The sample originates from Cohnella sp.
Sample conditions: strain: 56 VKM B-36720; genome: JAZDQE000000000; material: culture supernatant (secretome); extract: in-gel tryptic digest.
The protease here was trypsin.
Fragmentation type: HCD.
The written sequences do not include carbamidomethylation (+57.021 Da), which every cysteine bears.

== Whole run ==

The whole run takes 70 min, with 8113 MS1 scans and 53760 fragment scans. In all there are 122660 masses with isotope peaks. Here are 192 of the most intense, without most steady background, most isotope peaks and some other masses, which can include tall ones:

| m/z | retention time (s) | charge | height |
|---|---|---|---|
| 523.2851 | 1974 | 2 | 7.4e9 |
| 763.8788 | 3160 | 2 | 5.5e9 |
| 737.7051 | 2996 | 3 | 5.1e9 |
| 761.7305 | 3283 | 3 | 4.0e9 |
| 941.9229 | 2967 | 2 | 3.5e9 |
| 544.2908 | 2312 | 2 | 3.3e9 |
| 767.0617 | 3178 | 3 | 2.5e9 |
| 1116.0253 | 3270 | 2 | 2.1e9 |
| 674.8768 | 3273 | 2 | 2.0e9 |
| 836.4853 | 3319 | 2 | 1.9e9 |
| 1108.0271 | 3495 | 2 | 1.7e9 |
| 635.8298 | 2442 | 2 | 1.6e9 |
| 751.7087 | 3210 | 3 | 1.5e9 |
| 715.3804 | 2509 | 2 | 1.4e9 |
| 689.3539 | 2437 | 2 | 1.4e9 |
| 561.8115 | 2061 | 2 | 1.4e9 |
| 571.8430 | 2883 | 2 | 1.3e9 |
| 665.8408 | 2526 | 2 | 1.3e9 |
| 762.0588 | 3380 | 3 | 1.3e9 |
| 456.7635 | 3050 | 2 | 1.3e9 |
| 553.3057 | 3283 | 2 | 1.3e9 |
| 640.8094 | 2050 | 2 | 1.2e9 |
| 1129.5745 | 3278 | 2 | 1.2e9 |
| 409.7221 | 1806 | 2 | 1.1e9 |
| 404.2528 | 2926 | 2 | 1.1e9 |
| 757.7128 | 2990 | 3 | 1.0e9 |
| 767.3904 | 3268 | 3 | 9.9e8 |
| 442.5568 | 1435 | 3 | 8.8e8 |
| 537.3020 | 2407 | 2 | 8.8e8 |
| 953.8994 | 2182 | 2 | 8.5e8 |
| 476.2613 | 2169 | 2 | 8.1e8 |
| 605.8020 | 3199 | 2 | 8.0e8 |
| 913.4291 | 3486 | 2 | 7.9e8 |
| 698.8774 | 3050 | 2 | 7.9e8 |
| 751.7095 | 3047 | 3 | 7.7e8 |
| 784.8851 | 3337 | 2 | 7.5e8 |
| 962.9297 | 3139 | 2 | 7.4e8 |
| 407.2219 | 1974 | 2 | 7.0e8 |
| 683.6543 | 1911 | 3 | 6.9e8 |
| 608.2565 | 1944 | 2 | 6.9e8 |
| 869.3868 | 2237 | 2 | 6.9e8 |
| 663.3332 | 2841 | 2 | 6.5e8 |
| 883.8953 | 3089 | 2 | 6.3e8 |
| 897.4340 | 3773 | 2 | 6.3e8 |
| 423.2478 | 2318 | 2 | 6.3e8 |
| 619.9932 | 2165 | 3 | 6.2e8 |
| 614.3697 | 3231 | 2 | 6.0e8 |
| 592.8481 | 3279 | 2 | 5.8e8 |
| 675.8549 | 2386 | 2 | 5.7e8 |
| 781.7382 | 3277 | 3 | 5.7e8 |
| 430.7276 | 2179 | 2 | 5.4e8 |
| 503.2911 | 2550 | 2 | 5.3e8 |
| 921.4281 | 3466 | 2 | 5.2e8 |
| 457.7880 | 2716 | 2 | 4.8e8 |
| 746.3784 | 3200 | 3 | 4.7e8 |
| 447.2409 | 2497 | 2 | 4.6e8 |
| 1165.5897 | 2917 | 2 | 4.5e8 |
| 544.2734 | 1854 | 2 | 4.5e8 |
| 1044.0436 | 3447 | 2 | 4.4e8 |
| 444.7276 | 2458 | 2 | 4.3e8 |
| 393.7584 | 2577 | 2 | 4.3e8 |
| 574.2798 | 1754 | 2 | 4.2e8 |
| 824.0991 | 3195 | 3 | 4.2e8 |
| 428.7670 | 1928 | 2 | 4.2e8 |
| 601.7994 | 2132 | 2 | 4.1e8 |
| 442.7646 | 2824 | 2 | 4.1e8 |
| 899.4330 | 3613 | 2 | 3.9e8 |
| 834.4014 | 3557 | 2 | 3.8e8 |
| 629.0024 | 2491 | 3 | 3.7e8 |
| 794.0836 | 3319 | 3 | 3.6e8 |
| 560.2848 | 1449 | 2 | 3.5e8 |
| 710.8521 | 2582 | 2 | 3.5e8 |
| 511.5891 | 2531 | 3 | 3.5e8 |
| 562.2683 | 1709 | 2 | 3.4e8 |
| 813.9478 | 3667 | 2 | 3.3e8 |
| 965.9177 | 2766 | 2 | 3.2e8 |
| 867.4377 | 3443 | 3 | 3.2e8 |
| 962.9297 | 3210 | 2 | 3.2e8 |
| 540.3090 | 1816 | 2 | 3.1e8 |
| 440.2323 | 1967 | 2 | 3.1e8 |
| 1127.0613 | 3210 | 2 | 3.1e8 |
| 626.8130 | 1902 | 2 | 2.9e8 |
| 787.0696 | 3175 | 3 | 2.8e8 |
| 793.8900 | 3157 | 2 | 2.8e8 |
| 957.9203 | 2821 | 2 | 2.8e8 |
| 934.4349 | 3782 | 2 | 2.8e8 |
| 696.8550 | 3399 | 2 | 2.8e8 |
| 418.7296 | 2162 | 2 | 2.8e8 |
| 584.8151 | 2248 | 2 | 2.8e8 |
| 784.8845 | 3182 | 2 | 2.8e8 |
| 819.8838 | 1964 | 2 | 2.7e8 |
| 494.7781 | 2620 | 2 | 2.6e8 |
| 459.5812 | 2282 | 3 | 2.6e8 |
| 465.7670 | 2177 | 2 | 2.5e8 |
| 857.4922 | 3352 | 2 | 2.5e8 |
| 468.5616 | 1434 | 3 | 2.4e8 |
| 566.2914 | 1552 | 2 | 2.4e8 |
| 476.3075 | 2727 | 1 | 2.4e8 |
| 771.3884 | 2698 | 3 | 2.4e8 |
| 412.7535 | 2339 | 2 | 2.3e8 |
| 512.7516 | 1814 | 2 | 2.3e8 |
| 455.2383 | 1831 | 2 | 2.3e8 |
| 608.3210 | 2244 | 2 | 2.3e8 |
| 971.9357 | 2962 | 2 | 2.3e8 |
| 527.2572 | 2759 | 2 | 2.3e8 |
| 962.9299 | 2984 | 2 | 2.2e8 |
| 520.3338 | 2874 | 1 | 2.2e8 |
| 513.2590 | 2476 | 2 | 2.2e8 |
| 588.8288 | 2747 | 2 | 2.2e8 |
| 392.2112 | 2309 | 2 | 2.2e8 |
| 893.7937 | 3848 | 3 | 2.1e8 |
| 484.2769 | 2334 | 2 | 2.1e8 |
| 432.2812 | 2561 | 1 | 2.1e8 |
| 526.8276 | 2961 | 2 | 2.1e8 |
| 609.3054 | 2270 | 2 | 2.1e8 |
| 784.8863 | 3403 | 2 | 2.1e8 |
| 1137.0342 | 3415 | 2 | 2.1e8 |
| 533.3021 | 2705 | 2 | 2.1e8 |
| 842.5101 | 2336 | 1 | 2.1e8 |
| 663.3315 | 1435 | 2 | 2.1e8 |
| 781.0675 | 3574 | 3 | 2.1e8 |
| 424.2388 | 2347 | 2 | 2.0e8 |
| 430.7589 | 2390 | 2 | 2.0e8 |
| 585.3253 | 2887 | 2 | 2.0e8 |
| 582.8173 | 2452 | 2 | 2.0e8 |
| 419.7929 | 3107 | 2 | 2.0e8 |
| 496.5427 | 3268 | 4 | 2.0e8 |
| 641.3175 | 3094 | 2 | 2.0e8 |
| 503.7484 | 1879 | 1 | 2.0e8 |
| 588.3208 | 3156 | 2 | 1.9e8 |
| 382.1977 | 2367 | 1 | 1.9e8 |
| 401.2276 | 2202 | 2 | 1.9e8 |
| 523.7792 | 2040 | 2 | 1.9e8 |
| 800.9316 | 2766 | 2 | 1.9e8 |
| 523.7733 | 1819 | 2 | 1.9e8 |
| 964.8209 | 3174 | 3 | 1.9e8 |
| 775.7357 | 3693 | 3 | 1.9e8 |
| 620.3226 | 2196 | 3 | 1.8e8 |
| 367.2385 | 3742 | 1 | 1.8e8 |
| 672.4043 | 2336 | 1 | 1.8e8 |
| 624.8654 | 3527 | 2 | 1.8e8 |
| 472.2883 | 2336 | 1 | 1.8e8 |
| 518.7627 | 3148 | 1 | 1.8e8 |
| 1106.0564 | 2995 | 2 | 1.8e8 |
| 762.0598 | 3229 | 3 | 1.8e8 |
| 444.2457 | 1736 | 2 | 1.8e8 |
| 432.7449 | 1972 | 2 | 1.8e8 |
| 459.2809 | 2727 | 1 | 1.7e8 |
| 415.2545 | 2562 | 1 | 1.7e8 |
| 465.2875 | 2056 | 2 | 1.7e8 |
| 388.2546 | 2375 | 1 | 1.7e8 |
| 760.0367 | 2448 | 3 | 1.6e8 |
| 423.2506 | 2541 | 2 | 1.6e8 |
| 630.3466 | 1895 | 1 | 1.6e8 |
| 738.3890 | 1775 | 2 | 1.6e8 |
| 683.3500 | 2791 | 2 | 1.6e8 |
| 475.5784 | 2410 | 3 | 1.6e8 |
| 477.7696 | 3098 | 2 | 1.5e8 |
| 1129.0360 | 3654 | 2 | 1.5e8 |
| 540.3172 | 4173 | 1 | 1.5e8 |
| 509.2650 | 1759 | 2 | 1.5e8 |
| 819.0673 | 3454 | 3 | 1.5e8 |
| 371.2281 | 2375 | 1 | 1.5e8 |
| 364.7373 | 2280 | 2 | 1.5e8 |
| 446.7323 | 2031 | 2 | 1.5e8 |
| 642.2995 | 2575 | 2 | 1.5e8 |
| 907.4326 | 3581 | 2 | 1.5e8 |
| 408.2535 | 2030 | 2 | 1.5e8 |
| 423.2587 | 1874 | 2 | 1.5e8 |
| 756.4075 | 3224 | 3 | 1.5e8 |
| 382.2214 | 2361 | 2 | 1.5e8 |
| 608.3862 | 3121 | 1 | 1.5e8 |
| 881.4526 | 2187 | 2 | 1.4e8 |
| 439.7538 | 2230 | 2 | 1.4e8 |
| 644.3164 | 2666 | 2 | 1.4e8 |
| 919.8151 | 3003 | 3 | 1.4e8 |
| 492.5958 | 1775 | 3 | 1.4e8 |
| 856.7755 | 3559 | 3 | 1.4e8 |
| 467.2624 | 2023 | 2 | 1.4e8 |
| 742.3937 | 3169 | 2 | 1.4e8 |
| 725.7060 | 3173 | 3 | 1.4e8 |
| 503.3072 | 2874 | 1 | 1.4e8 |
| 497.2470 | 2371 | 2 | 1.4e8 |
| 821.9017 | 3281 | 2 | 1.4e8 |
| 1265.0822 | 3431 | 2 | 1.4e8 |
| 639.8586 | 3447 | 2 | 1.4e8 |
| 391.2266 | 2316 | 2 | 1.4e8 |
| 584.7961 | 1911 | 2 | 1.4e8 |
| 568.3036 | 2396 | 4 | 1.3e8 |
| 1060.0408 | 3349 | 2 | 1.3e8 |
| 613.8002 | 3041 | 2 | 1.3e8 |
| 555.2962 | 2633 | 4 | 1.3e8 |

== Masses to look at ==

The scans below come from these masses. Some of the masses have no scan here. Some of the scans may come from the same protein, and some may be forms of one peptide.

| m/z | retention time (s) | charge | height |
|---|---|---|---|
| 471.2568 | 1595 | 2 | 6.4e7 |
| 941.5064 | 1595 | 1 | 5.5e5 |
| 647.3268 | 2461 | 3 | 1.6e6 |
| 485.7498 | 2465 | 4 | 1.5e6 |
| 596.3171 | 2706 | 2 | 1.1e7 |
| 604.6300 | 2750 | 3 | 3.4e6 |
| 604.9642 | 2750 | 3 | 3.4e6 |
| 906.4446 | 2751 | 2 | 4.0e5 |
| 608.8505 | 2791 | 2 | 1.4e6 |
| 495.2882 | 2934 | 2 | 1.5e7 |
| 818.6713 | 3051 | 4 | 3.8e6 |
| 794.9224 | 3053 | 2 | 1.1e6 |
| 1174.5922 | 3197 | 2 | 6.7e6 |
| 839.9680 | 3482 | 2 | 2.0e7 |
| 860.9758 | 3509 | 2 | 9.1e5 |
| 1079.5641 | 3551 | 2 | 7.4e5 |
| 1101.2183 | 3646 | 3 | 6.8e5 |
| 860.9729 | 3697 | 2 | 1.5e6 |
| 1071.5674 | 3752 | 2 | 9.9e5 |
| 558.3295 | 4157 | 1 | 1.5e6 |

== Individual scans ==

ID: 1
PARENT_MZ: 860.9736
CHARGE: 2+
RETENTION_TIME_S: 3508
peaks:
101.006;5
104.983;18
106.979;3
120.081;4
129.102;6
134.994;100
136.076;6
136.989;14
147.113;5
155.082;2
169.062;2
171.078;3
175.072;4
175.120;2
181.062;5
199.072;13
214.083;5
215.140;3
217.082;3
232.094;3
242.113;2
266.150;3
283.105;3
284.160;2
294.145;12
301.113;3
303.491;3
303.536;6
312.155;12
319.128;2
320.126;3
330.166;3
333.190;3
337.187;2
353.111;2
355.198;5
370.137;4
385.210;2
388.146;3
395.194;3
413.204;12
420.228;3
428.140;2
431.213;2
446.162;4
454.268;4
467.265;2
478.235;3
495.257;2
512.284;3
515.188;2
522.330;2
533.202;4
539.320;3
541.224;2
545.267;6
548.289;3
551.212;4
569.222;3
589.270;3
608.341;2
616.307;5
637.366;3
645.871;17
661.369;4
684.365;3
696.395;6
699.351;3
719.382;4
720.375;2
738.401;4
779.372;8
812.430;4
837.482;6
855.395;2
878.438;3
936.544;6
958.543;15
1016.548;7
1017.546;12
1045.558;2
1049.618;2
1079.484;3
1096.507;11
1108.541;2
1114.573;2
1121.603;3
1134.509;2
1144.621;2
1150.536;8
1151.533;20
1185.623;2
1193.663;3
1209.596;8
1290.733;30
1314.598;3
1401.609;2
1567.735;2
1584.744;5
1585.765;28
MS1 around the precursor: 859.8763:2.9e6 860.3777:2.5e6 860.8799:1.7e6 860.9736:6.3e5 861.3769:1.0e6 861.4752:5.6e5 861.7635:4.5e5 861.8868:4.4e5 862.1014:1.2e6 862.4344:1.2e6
Peak labels: y(1) = 147.11; y(4) = 522.33; y(5) = 637.37; y(6) = 738.40; y(7) = 837.48; y(8) = 936.54; y(9) = 1049.62; y(12) = 1290.73; y(12)(2+) = 645.87; y(13)(2+) = 696.40; b(2) = 217.08; b(3) = 330.17; b(4) = 431.21; y(1)-H2O = 129.10; b(2)-H2O = 199.07; b(3)-H2O = 312.16; b(4)-H2O = 413.20; internal-PGS = 242.11; internal-PGSL = 355.20; internal-PGSLV = 454.27; imm Y = 136.08
First choice: [Acetyl]-SSLTPGSLVVTDYLVK
ID confidence: fairly confident, 90%
Source protein: Aconitate hydratase (acnA, A0ABT6TQS6, Cohnella hashimotonis)

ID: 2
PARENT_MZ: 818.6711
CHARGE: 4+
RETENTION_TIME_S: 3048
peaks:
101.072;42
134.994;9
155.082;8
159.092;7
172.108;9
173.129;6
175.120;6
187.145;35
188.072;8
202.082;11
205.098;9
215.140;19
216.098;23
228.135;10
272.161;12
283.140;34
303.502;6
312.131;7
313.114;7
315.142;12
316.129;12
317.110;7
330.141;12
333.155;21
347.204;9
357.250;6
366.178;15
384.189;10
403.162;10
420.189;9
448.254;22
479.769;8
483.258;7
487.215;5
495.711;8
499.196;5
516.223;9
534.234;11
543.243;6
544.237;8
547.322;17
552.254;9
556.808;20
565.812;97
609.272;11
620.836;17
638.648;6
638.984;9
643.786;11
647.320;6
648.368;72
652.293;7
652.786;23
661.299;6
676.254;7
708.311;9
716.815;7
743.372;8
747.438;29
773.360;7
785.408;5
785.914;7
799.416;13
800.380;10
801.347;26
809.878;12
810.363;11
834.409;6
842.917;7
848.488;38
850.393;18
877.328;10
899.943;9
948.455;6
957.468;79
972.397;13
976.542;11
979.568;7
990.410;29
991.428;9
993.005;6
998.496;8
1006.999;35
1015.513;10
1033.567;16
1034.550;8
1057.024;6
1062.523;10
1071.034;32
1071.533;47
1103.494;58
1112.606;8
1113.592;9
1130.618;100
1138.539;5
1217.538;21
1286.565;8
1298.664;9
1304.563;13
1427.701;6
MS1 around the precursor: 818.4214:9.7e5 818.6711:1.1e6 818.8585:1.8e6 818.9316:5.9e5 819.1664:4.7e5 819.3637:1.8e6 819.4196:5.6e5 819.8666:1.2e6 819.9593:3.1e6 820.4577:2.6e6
Peak labels: y(1) = 175.12; y(3) = 347.20; y(4) = 448.25; y(5) = 547.32; y(6) = 648.37; y(7) = 747.44; y(8) = 848.49; y(9) = 976.54; y(10) = 1033.57; y(11) = 1130.62; y(11)(2+) = 565.81; b(2) = 215.14; b(3) = 272.16; b(15)(2+) = 799.42; b(18)(2+) = 957.47; b(18)(3+) = 638.65; b(19)(2+) = 1007.00; b(20)(2+) = 1071.03; y(9)-H2O(2+) = 479.77; y(11)-H2O = 1112.61; y(11)-NH3 = 1113.59; y(11)-H2O(2+) = 556.81; y(12)-H2O(2+) = 620.84; b(18)-H2O(2+) = 948.46; b(19)-NH3(2+) = 998.50; b(20)-NH3(2+) = 1062.52; a(2) = 187.15; internal-PG = 155.08; internal-SN = 202.08; internal-VQ = 228.14; internal-QPG = 283.14; internal-SND = 317.11; internal-PGQT = 384.19; internal-PGQTV = 483.26; imm Q = 101.07; b(18)(3+) M+1 = 638.98; b(20)(2+) M+1 = 1071.53
First choice: TLGISGHEKFDIEGLSNDVQPGQTVTVTATR picked at isotope +1
ID confidence: fairly confident, 95%
Source protein: Aconitate hydratase (acnA, A0ABT6TQS6, Cohnella hashimotonis)

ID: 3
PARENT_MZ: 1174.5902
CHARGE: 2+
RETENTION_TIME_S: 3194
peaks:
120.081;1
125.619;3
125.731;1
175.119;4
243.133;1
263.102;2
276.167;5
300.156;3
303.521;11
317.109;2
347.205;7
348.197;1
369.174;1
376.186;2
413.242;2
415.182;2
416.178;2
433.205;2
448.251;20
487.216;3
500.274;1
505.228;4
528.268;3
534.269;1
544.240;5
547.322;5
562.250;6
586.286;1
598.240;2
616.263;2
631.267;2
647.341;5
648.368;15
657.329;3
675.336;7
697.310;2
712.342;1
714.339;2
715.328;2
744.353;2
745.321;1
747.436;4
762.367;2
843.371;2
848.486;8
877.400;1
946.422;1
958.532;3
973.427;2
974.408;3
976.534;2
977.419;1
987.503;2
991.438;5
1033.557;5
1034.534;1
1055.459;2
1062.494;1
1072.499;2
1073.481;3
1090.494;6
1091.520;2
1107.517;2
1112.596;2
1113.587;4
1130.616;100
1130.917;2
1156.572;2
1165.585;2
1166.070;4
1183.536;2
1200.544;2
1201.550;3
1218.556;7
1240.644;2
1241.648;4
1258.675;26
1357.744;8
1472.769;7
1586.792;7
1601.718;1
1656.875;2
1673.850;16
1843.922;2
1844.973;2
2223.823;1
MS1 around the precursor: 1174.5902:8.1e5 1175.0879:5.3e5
Peak labels: y(1) = 175.12; y(2) = 276.17; y(3) = 347.21; y(4) = 448.25; y(5) = 547.32; y(6) = 648.37; y(7) = 747.44; y(8) = 848.49; y(9) = 976.53; y(10) = 1033.56; y(11) = 1130.62; y(12) = 1258.68; y(13) = 1357.74; y(14) = 1472.77; y(15) = 1586.79; y(16) = 1673.85; y(18) = 1843.92; b(2) = 263.10; b(3) = 376.19; b(4) = 505.23; b(5) = 562.25; b(6) = 675.34; b(7) = 762.37; b(9) = 991.44; b(10) = 1090.49; b(11) = 1218.56; b(15) = 1601.72; y(9)-H2O = 958.53; y(11)-H2O = 1112.60; y(11)-NH3 = 1113.59; y(12)-H2O = 1240.64; y(12)-NH3 = 1241.65; y(20)-H2O(2+) = 1034.53; b(4)-H2O = 487.22; b(5)-H2O = 544.24; b(6)-H2O = 657.33; b(7)-H2O = 744.35; b(9)-H2O = 973.43; b(9)-NH3 = 974.41; b(10)-H2O = 1072.50; b(10)-NH3 = 1073.48; b(11)-H2O = 1200.54; b(11)-NH3 = 1201.55; a(3) = 348.20; a(6) = 647.34; precursor-H2O(2+) = 1165.59; precursor-NH3(2+) = 1166.07; internal-IE = 243.13; internal-IEG = 300.16; internal-SND = 317.11; internal-IEGL = 413.24; internal-DIEG = 415.18; internal-SNDV = 416.18; imm F = 120.08
First choice: FDIEGLSNDVQPGQTVTVTATR
ID confidence: confident, 99%
Source protein: Aconitate hydratase (acnA, A0ABT6TQS6, Cohnella hashimotonis)

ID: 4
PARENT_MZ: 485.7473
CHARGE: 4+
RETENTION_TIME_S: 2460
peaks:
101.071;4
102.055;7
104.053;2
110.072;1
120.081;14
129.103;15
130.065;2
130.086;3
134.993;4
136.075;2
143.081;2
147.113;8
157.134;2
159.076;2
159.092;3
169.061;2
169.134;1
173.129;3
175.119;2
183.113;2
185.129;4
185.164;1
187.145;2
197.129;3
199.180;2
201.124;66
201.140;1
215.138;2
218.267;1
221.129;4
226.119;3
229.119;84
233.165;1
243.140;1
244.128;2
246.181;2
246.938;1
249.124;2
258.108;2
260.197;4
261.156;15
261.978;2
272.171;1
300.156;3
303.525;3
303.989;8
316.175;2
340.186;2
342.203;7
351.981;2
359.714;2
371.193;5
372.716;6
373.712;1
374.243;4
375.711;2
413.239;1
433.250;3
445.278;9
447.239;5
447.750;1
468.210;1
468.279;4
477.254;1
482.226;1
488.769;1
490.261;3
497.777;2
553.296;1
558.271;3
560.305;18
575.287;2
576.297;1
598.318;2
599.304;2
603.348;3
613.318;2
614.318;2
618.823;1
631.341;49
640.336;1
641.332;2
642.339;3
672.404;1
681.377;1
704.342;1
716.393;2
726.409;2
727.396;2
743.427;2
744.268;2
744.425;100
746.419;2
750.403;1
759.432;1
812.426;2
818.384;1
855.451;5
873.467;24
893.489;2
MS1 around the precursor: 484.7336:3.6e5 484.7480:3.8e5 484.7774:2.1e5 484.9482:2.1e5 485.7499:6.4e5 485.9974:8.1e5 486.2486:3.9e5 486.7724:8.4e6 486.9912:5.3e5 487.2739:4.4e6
Peak labels: y(1) = 147.11; y(2) = 261.16; y(3) = 447.24; y(4) = 575.29; y(5) = 704.34; y(6) = 818.38; b(2)(2+) = 129.10; b(6) = 746.42; b(6)(2+) = 373.71; b(7) = 893.49; b(8)(2+) = 497.78; b(10)(2+) = 618.82; y(1)-NH3 = 130.09; y(2)-NH3 = 244.13; y(4)-NH3 = 558.27; b(8)-H2O(2+) = 488.77; b(9)-NH3(2+) = 553.30; imm Q = 101.07; imm E = 102.06; imm F = 120.08; imm W = 159.09
First choice: KKFENVFTQNEQWNK
ID confidence: fairly confident, 90%
Source protein: Aconitate hydratase (acnA, A0ABT6TQS6, Cohnella hashimotonis)

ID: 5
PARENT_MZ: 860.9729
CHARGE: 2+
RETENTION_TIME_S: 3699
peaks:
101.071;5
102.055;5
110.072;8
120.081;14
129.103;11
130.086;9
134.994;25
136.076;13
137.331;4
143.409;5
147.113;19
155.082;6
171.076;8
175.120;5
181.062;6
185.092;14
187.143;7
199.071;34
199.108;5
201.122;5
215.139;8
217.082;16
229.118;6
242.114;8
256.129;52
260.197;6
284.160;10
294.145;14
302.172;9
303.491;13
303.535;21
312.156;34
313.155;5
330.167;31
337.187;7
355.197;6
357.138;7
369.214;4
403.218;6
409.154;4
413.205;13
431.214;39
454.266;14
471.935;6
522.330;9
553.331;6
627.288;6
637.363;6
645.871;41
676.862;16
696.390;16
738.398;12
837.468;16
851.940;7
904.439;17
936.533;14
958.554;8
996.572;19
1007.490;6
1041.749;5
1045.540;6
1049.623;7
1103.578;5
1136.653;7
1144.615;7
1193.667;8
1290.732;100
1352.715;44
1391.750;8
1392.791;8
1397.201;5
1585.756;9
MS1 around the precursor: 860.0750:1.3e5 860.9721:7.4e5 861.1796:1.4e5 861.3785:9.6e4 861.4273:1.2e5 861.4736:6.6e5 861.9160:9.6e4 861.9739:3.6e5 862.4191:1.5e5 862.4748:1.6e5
The same precursor as scan 1, but 3 min later. The peaks in common include that scan's y(5), y(6), y(7), y(8), y(9), y(12), y(12)(2+) and y(13)(2+).
Peak labels: y(1) = 147.11; y(4) = 522.33; y(5) = 637.36; y(6) = 738.40; y(7) = 837.47; y(8) = 936.53; y(9) = 1049.62; y(10) = 1136.65; y(11) = 1193.67; y(12) = 1290.73; y(12)(2+) = 645.87; y(13)(2+) = 696.39; b(2) = 217.08; b(3) = 330.17; b(4) = 431.21; y(1)-H2O = 129.10; y(1)-NH3 = 130.09; b(2)-H2O = 199.07; b(3)-H2O = 312.16; b(4)-H2O = 413.21; a(1) = 102.06; a(3) = 302.17; a(4) = 403.22; internal-PG = 155.08; internal-LT-CO = 187.14; internal-TP = 199.11; internal-SL = 201.12; internal-LT = 215.14; internal-PGS = 242.11; internal-TPG = 256.13; internal-PGSL = 355.20; internal-LTPG = 369.21; internal-PGSLV = 454.27; internal-PGSLVV = 553.33; imm Y = 136.08
First choice: [Acetyl]-SSLTPGSLVVTDYLVK
ID confidence: fairly confident, 85%
Source protein: Aconitate hydratase (acnA, A0ABT6TQS6, Cohnella hashimotonis)

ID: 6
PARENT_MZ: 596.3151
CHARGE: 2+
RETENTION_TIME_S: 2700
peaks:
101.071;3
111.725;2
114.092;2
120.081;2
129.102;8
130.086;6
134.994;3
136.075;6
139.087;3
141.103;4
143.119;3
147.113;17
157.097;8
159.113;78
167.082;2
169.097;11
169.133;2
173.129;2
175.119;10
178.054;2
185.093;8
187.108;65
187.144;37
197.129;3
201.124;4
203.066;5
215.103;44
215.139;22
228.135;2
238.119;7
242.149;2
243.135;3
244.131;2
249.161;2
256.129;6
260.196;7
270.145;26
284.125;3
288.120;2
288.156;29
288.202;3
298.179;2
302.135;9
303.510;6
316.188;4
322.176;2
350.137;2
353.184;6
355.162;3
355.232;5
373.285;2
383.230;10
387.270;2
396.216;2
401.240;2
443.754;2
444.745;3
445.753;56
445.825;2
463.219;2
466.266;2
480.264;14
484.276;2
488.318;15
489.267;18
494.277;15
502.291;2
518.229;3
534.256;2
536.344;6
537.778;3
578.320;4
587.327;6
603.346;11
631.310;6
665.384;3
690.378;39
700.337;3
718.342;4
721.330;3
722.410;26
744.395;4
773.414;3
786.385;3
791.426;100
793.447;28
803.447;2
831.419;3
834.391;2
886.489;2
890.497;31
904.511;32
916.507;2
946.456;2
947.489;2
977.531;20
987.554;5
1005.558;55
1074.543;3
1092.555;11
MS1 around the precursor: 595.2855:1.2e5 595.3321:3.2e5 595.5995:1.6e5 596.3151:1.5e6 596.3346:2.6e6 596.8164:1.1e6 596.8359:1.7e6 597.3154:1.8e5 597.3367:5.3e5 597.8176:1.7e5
Peak labels: y(1) = 147.11; y(2) = 260.20; y(3) = 373.29; y(4) = 536.34; y(5) = 665.38; y(6) = 722.41; y(7) = 793.45; y(8) = 890.50; y(8)(2+) = 445.75; y(9) = 977.53; y(9)(2+) = 489.27; y(10) = 1092.56; b(2) = 215.10; b(3) = 302.14; y(1)-H2O = 129.10; y(1)-NH3 = 130.09; y(9)-H2O(2+) = 480.26; y(10)-H2O = 1074.54; y(10)-H2O(2+) = 537.78; b(3)-H2O = 284.13; a(2) = 187.11; internal-SPA-H2O = 238.12; internal-SPA = 256.13; internal-GEY = 350.14; internal-PAGE = 355.16; internal-GEYL = 463.22; internal-PAGEYL = 631.31; imm Y = 136.08
First choice: VDSPAGEYLIK
ID confidence: confident, 99%
Source protein: Aconitate hydratase (acnA, A0ABT6TQS6, Cohnella hashimotonis)

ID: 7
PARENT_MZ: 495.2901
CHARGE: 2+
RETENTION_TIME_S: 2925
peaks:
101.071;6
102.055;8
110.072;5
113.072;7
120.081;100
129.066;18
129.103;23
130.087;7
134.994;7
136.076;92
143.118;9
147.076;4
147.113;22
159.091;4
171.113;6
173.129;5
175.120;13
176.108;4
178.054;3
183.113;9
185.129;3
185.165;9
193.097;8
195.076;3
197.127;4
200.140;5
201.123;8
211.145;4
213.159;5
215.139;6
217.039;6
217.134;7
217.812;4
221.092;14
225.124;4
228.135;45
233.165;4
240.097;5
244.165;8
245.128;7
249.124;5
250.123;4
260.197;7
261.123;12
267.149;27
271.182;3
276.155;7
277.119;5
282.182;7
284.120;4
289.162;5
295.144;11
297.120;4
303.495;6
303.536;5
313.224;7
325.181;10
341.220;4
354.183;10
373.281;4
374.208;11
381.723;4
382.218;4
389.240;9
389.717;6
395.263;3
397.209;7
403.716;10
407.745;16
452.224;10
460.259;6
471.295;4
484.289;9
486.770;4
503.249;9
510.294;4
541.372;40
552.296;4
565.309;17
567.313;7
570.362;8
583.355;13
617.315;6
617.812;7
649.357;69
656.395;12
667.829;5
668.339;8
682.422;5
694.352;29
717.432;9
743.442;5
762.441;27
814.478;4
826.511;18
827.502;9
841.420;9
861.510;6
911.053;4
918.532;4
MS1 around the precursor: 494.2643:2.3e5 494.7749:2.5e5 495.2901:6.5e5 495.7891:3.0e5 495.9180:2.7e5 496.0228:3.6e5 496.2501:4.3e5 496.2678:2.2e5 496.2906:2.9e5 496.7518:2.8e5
Peak labels: y(1) = 147.11; y(2) = 276.16; y(3) = 389.24; y(5) = 649.36; y(5)(2+) = 325.18; y(6) = 762.44; y(6)(2+) = 381.72; y(7) = 861.51; y(8) = 918.53; b(2) = 129.07; b(3) = 228.14; b(4) = 341.22; y(1)-H2O = 129.10; y(1)-NH3 = 130.09; a(2) = 101.07; a(3) = 200.14; a(4) = 313.22; precursor-NH3(2+) = 486.77; internal-LPY = 374.21; internal-PYLE = 503.25; imm E = 102.06; imm Y = 136.08
First choice: AGVLPYLEK
ID confidence: confident, 99%
Source protein: Aconitate hydratase (acnA, A0ABT6TQS6, Cohnella hashimotonis)
Another precursor seems to contribute: FFELYNR, 2+, precursor 494.75. Ions: y(1) = 175.12; y(2) = 289.16; b(2) = 295.14; y(3) = 452.22; y(4) = 565.31; y(5) = 694.35; y(6) = 841.42

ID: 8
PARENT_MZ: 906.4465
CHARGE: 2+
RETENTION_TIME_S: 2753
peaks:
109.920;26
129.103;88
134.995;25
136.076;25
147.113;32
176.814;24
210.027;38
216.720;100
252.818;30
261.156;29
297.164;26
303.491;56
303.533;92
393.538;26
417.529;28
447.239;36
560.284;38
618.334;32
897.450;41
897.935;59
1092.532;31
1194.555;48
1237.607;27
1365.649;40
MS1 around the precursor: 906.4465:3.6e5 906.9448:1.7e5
Against scan 4, the neutral mass is about 128.08 Da lighter. The peaks in common include scan 4's y(1), y(2) and y(3). Moved by the same mass: scan 4's b(6) to 618.33 (b(5) here).
Peak labels: y(1) = 147.11; y(2) = 261.16; y(3) = 447.24; y(9) = 1194.56; b(5) = 618.33; b(10) = 1237.61; b(11) = 1365.65; y(1)-H2O = 129.10; precursor-H2O(2+) = 897.45; precursor-NH3(2+) = 897.94
First choice: KFENVFTQNEQWNK
ID confidence: fairly confident, 90%
Source protein: Aconitate hydratase (acnA, A0ABT6TQS6, Cohnella hashimotonis)

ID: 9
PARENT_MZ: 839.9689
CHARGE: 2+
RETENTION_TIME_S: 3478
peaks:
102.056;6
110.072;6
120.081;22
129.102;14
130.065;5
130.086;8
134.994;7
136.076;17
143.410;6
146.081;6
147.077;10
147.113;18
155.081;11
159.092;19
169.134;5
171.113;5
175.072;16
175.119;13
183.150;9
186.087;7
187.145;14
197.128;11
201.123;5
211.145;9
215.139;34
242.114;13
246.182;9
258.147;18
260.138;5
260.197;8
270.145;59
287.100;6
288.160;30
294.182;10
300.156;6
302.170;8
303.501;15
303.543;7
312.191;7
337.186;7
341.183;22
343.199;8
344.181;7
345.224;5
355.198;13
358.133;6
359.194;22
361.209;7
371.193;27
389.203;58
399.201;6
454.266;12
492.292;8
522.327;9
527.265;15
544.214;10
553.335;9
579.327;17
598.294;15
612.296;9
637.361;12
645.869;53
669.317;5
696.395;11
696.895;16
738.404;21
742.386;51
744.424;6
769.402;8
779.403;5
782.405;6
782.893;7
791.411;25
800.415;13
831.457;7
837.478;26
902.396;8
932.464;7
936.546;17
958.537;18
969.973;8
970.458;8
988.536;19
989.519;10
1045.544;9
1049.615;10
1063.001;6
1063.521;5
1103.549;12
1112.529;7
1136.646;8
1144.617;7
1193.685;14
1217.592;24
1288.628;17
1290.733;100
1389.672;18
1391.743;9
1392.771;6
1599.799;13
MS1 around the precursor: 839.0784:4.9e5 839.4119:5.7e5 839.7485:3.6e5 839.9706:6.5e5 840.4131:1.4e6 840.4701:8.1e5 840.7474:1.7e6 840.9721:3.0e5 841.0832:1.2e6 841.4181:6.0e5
Relative to scan 5, this peptide measures about 42.01 Da lighter. Shared peaks include that scan's y(7), y(8), y(9), y(10), y(11), y(12), y(12)(2+) and y(13)(2+). Shifted by that mass: scan 5's b(2) to 175.07, b(3) to 288.16, b(4) to 389.20.
Peak labels: y(1) = 147.11; y(2) = 246.18; y(4) = 522.33; y(5) = 637.36; y(6) = 738.40; y(7) = 837.48; y(8) = 936.55; y(9) = 1049.62; y(10) = 1136.65; y(11) = 1193.69; y(12) = 1290.73; y(12)(2+) = 645.87; y(13)(2+) = 696.40; b(2) = 175.07; b(3) = 288.16; b(4) = 389.20; y(1)-H2O = 129.10; y(1)-NH3 = 130.09; y(14)-NH3(2+) = 744.42; b(3)-H2O = 270.15; b(4)-H2O = 371.19; b(7)-H2O = 612.30; a(2) = 147.08; a(4) = 361.21; precursor-NH3(2+) = 831.46; internal-PGS = 242.11; internal-GSL = 258.15; internal-LTP-H2O = 294.18; internal-SLT = 302.17; internal-LTP = 312.19; internal-PGSL = 355.20; internal-PGSLV = 454.27; internal-PGSLVV = 553.34; imm Y = 136.08; y(13)(2+) M+1 = 696.90
First choice: SSLTPGSLVVTDYLVK
ID confidence: confident, 99%
Source protein: Aconitate hydratase (acnA, A0ABT6TQS6, Cohnella hashimotonis)

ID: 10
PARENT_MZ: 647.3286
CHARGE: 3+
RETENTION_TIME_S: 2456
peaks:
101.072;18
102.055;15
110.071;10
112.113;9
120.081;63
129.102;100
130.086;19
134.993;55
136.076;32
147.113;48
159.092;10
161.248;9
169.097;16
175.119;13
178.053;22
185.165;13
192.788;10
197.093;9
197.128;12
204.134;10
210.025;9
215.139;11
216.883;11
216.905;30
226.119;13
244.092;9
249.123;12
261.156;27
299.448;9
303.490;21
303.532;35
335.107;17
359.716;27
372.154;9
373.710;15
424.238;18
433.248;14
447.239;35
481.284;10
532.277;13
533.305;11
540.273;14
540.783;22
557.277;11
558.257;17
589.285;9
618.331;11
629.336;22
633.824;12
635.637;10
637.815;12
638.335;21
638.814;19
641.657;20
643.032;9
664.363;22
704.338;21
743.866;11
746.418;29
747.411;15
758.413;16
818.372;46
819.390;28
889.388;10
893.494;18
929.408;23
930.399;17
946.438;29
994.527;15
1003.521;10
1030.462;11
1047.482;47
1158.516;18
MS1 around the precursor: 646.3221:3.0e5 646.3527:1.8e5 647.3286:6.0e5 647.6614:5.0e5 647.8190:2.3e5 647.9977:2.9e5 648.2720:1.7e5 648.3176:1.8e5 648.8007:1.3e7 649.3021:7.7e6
The same neutral mass as scan 4, in a different charge state and at about the same time. Recurring here: scan 4's b(6), b(6)(2+), b(7), y(1), y(2), y(3), y(5) and y(6).
Peak labels: y(1) = 147.11; y(2) = 261.16; y(3) = 447.24; y(5) = 704.34; y(6) = 818.37; y(7) = 946.44; y(8) = 1047.48; b(2)(2+) = 129.10; b(4) = 533.31; b(6) = 746.42; b(6)(2+) = 373.71; b(7) = 893.49; b(8) = 994.53; y(1)-NH3 = 130.09; y(4)-NH3 = 558.26; y(7)-NH3 = 929.41; y(8)-NH3 = 1030.46; y(10)-NH3(2+) = 638.81; b(5)-H2O = 629.34; precursor-NH3(3+) = 641.66; internal-EN = 244.09; internal-FT = 249.12; internal-QNE = 372.15; imm Q = 101.07; imm E = 102.06; imm F = 120.08; imm W = 159.09
First choice: KKFENVFTQNEQWNK
ID confidence: confident, 99%
Source protein: Aconitate hydratase (acnA, A0ABT6TQS6, Cohnella hashimotonis)

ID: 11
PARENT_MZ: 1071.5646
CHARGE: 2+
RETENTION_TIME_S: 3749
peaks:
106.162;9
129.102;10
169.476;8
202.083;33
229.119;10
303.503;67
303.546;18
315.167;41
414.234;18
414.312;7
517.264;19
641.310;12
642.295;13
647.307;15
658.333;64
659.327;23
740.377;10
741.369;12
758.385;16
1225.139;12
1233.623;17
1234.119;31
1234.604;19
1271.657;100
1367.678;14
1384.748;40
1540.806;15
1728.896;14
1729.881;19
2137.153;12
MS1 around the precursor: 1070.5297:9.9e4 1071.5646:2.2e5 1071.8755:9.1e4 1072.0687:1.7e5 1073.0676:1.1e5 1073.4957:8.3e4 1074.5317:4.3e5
Peak labels: y(6) = 658.33; y(11) = 1271.66; y(12) = 1384.75; y(16) = 1728.90; b(2) = 202.08; b(3) = 315.17; b(4) = 414.23; b(7) = 659.33; b(8) = 758.39; y(1)-H2O = 129.10; b(7)-H2O = 641.31; b(7)-NH3 = 642.30; b(8)-H2O = 740.38; b(8)-NH3 = 741.37
First choice: SNLVGMGVLPLQFQPGNGWK
ID confidence: fairly confident, 90%
Source protein: Aconitate hydratase (acnA, A0ABT6TQS6, Cohnella hashimotonis)

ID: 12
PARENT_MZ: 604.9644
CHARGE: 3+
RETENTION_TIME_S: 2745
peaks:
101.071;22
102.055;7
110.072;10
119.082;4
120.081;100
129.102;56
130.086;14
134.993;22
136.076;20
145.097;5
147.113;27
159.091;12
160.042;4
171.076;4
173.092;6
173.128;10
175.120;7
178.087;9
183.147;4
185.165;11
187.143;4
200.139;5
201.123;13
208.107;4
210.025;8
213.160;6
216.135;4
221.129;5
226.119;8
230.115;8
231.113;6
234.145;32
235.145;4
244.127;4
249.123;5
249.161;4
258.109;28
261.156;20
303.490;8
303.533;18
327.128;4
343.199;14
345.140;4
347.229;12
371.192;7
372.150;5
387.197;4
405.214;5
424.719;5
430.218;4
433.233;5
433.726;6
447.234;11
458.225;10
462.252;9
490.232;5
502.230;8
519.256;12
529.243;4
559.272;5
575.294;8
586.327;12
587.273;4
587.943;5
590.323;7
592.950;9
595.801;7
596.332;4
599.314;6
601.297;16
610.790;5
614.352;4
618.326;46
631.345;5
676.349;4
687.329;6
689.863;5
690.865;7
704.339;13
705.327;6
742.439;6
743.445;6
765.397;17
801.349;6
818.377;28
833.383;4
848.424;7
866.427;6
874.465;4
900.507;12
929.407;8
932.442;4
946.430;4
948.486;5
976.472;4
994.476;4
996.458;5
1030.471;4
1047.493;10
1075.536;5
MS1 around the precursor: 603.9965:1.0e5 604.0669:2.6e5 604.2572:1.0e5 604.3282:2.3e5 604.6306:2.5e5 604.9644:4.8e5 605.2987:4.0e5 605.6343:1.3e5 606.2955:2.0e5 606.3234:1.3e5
Peak labels: y(1) = 147.11; y(2) = 261.16; y(3) = 447.23; y(4) = 575.29; y(5) = 704.34; y(6) = 818.38; y(7) = 946.43; y(8) = 1047.49; b(3) = 405.21; b(4) = 519.26; b(5) = 618.33; b(6) = 765.40; b(7)(2+) = 433.73; b(13)(2+) = 833.38; y(1)-H2O = 129.10; y(1)-NH3 = 130.09; y(2)-NH3 = 244.13; y(6)-NH3 = 801.35; y(7)-NH3 = 929.41; y(8)-NH3 = 1030.47; b(3)-H2O = 387.20; b(4)-NH3 = 502.23; b(5)-NH3 = 601.30; b(7)-H2O = 848.42; b(7)-H2O(2+) = 424.72; b(10)-NH3(2+) = 610.79; internal-FT-CO = 221.13; internal-TQ = 230.12; internal-FT-H2O = 231.11; internal-FT = 249.12; internal-EQ = 258.11; internal-QNE = 372.15; internal-FENV = 490.23; imm Q = 101.07; imm E = 102.06; imm F = 120.08; imm W = 159.09
First choice: KFENVFTQNEQWNK picked at isotope +1
ID confidence: confident, 99%
Source protein: Aconitate hydratase (acnA, A0ABT6TQS6, Cohnella hashimotonis)

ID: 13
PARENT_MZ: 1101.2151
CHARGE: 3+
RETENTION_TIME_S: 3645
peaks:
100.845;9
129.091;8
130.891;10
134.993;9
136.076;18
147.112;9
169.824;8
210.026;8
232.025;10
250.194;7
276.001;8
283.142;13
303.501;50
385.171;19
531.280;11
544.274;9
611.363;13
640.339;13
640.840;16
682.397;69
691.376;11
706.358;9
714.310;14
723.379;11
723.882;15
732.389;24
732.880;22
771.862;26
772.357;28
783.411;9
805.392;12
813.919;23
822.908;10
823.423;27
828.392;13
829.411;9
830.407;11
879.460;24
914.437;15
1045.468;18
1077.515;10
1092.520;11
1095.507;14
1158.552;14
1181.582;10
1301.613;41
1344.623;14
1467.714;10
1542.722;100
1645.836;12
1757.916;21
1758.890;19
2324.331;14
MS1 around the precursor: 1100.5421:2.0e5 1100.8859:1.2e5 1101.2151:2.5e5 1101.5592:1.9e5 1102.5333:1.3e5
Peak labels: y(1) = 147.11; y(6) = 714.31; y(8) = 914.44; y(9) = 1045.47; y(10) = 1158.55; y(12) = 1344.62; y(14) = 1542.72; y(14)(2+) = 771.86; y(15)(2+) = 828.39; b(5) = 611.36; b(6) = 682.40; b(13)(2+) = 640.34; b(16)(2+) = 822.91; b(17) = 1757.92; b(17)(2+) = 879.46; b(15)-H2O(2+) = 732.39; b(15)-NH3(2+) = 732.88; b(16)-H2O(2+) = 813.92; internal-PGTE = 385.17; imm Y = 136.08; b(13)(2+) M+1 = 640.84; y(14)(2+) M+1 = 772.36
First choice: IRNQVAPGTEGGVTTYLPTGEIMSIYDASMK picked at isotope +2
ID confidence: fairly confident, 90%
Source protein: Aconitate hydratase (acnA, A0ABT6TQS6, Cohnella hashimotonis)

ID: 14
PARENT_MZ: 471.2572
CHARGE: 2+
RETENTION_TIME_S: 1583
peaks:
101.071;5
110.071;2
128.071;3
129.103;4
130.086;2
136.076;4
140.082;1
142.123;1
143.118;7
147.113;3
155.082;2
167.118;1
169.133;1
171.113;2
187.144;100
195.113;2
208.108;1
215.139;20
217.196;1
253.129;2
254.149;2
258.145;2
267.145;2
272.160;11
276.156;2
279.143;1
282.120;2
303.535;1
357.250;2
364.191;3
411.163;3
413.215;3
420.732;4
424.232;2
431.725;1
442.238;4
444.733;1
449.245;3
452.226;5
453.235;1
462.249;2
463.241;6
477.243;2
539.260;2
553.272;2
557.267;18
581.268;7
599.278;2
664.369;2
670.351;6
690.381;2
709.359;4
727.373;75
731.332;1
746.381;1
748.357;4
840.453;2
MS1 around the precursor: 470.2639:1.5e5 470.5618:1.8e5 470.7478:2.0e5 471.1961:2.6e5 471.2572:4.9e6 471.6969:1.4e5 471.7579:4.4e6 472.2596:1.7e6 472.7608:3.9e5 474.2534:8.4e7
Peak labels: y(1) = 147.11; y(2) = 276.16; y(3) = 413.22; y(5) = 557.27; y(6) = 670.35; y(7) = 727.37; y(7)(2+) = 364.19; y(8) = 840.45; y(8)(2+) = 420.73; b(2) = 215.14; b(3) = 272.16; y(1)-H2O = 129.10; y(1)-NH3 = 130.09; y(2)-H2O = 258.15; y(4)-H2O = 452.23; y(5)-H2O = 539.26; y(7)-H2O = 709.36; b(3)-H2O = 254.15; a(2) = 187.14; precursor-H2O(2+) = 462.25; internal-LG-CO = 143.12; internal-LG = 171.11; internal-SGH = 282.12; internal-SGHE = 411.16; imm H = 110.07
First choice: TLGISGHEK
ID confidence: confident, 99%
Source protein: Aconitate hydratase (acnA, A0ABT6TQS6, Cohnella hashimotonis)

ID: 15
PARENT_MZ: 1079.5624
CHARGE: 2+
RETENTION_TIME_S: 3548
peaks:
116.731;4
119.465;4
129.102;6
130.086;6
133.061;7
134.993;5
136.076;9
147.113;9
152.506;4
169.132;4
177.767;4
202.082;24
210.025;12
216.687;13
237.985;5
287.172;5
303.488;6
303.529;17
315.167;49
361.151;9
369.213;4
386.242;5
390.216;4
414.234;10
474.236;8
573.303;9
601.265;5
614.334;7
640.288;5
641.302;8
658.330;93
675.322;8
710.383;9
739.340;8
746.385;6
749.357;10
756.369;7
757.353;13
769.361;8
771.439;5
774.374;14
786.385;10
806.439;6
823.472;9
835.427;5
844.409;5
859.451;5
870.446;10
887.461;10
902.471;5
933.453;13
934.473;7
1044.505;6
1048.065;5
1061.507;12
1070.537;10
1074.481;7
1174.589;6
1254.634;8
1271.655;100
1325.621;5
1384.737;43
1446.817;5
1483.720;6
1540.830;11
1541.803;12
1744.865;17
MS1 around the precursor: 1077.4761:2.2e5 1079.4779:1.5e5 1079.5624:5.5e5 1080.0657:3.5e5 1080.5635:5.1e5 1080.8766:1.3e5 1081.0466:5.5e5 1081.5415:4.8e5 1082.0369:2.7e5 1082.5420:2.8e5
Against scan 11, the neutral mass is about 16.00 Da heavier. The peaks in common include that scan's b(2), b(3), b(4), y(6), y(11) and y(12). Moved by the same mass: scan 11's b(7) to 675.32, b(8) to 774.37, y(16) to 1744.87.
Peak labels: y(1) = 147.11; y(3) = 390.22; y(6) = 658.33; y(7) = 786.39; y(8) = 933.45; y(9) = 1061.51; y(10) = 1174.59; y(11) = 1271.66; y(12) = 1384.74; y(14) = 1540.83; y(16) = 1744.87; b(2) = 202.08; b(3) = 315.17; b(4) = 414.23; b(7) = 675.32; b(8) = 774.37; b(9) = 887.46; y(1)-H2O = 129.10; y(1)-NH3 = 130.09; y(6)-NH3 = 641.30; y(7)-NH3 = 769.36; y(9)-NH3 = 1044.51; y(11)-NH3 = 1254.63; b(6)-NH3 = 601.27; b(8)-CH4SO = 710.38; b(8)-H2O = 756.37; b(8)-NH3 = 757.35; b(9)-CH4SO = 823.47; b(9)-NH3 = 870.45; a(3) = 287.17; a(4) = 386.24; a(8) = 746.39; precursor-H2O(2+) = 1070.54; internal-VGM[Oxidation]G = 361.15; internal-PLQFQ = 614.33
First choice: SNLVGM[Oxidation]GVLPLQFQPGNGWK
ID confidence: confident, 99%
Source protein: Aconitate hydratase (acnA, A0ABT6TQS6, Cohnella hashimotonis)

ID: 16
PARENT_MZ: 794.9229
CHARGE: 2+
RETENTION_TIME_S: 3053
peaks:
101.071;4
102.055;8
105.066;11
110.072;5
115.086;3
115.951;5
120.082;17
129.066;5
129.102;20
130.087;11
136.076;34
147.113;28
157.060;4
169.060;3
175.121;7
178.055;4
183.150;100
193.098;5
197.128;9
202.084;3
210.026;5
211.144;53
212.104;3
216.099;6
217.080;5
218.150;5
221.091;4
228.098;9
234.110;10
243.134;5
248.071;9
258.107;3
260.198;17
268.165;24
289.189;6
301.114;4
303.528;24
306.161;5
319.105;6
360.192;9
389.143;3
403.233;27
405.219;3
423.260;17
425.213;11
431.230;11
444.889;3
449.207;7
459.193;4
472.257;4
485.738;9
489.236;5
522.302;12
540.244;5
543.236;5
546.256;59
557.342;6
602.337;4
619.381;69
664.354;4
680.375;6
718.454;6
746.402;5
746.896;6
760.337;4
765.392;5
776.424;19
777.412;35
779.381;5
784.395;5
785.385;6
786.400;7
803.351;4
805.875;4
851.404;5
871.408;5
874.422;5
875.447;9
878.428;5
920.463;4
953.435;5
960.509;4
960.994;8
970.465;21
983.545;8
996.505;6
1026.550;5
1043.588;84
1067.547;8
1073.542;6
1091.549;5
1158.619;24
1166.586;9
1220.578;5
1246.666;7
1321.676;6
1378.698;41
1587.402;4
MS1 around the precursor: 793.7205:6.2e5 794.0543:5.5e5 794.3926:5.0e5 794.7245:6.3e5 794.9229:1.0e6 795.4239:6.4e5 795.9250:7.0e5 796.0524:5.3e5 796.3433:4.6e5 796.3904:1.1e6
Peak labels: y(1) = 147.11; y(2) = 260.20; y(3) = 423.26; y(5) = 619.38; y(6) = 718.45; y(9) = 1043.59; y(9)(2+) = 522.30; y(10) = 1158.62; y(11) = 1321.68; y(12) = 1378.70; y(13)(2+) = 746.40; b(2) = 211.14; b(3) = 268.17; b(4) = 431.23; b(5) = 546.26; b(8) = 871.41; b(9) = 970.47; b(11) = 1166.59; y(1)-H2O = 129.10; y(1)-NH3 = 130.09; y(9)-NH3 = 1026.55; b(9)-NH3 = 953.44; a(2) = 183.15; a(4) = 403.23; precursor-NH3(2+) = 786.40; internal-GY-CO = 193.10; internal-VP = 197.13; internal-PN = 212.10; internal-GY = 221.09; internal-PVY = 360.19; internal-PNNV = 425.21; internal-IGYD = 449.21; imm Y = 136.08
First choice: PIGYDPNNVPVYLK
ID confidence: confident, 99%
Source protein: Aconitate hydratase (acnA, A0ABT6TQS6, Cohnella hashimotonis)

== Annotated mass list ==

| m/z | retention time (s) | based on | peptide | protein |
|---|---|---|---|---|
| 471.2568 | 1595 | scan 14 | TLGISGHEK | acnA |
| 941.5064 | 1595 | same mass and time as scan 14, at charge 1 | TLGISGHEK | acnA |
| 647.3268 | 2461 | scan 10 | KKFENVFTQNEQWNK | acnA |
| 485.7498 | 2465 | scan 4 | KKFENVFTQNEQWNK | acnA |
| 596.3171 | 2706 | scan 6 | VDSPAGEYLIK | acnA |
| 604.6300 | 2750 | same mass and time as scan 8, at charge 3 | KFENVFTQNEQWNK | acnA |
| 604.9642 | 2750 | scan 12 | KFENVFTQNEQWNK picked at isotope +1 | acnA |
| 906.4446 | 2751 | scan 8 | KFENVFTQNEQWNK | acnA |
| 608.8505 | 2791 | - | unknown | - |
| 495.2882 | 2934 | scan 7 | AGVLPYLEK | acnA |
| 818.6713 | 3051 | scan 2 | TLGISGHEKFDIEGLSNDVQPGQTVTVTATR picked at isotope +1 | acnA |
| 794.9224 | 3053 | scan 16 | PIGYDPNNVPVYLK | acnA |
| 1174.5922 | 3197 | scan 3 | FDIEGLSNDVQPGQTVTVTATR | acnA |
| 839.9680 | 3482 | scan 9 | SSLTPGSLVVTDYLVK | acnA |
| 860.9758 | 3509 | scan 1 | [Acetyl]-SSLTPGSLVVTDYLVK | acnA |
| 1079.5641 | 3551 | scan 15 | SNLVGM[Oxidation]GVLPLQFQPGNGWK | acnA |
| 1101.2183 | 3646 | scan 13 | IRNQVAPGTEGGVTTYLPTGEIMSIYDASMK picked at isotope +2 | acnA |
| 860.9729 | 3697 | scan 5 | [Acetyl]-SSLTPGSLVVTDYLVK | acnA |
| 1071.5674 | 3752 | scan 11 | SNLVGMGVLPLQFQPGNGWK | acnA |
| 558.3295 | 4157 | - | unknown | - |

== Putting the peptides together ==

- Scans 1, 2, 3, 4, 5, 6, 7, 8, 9, 10, 11, 12, 13, 14, 15 and 16: 11 peptides of Aconitate hydratase (acnA, A0ABT6TQS6, Cohnella hashimotonis). These scans cover residues 476-500, 581-594, 618-632, 695-705, 736-766 and 814-864 of its 904 residues.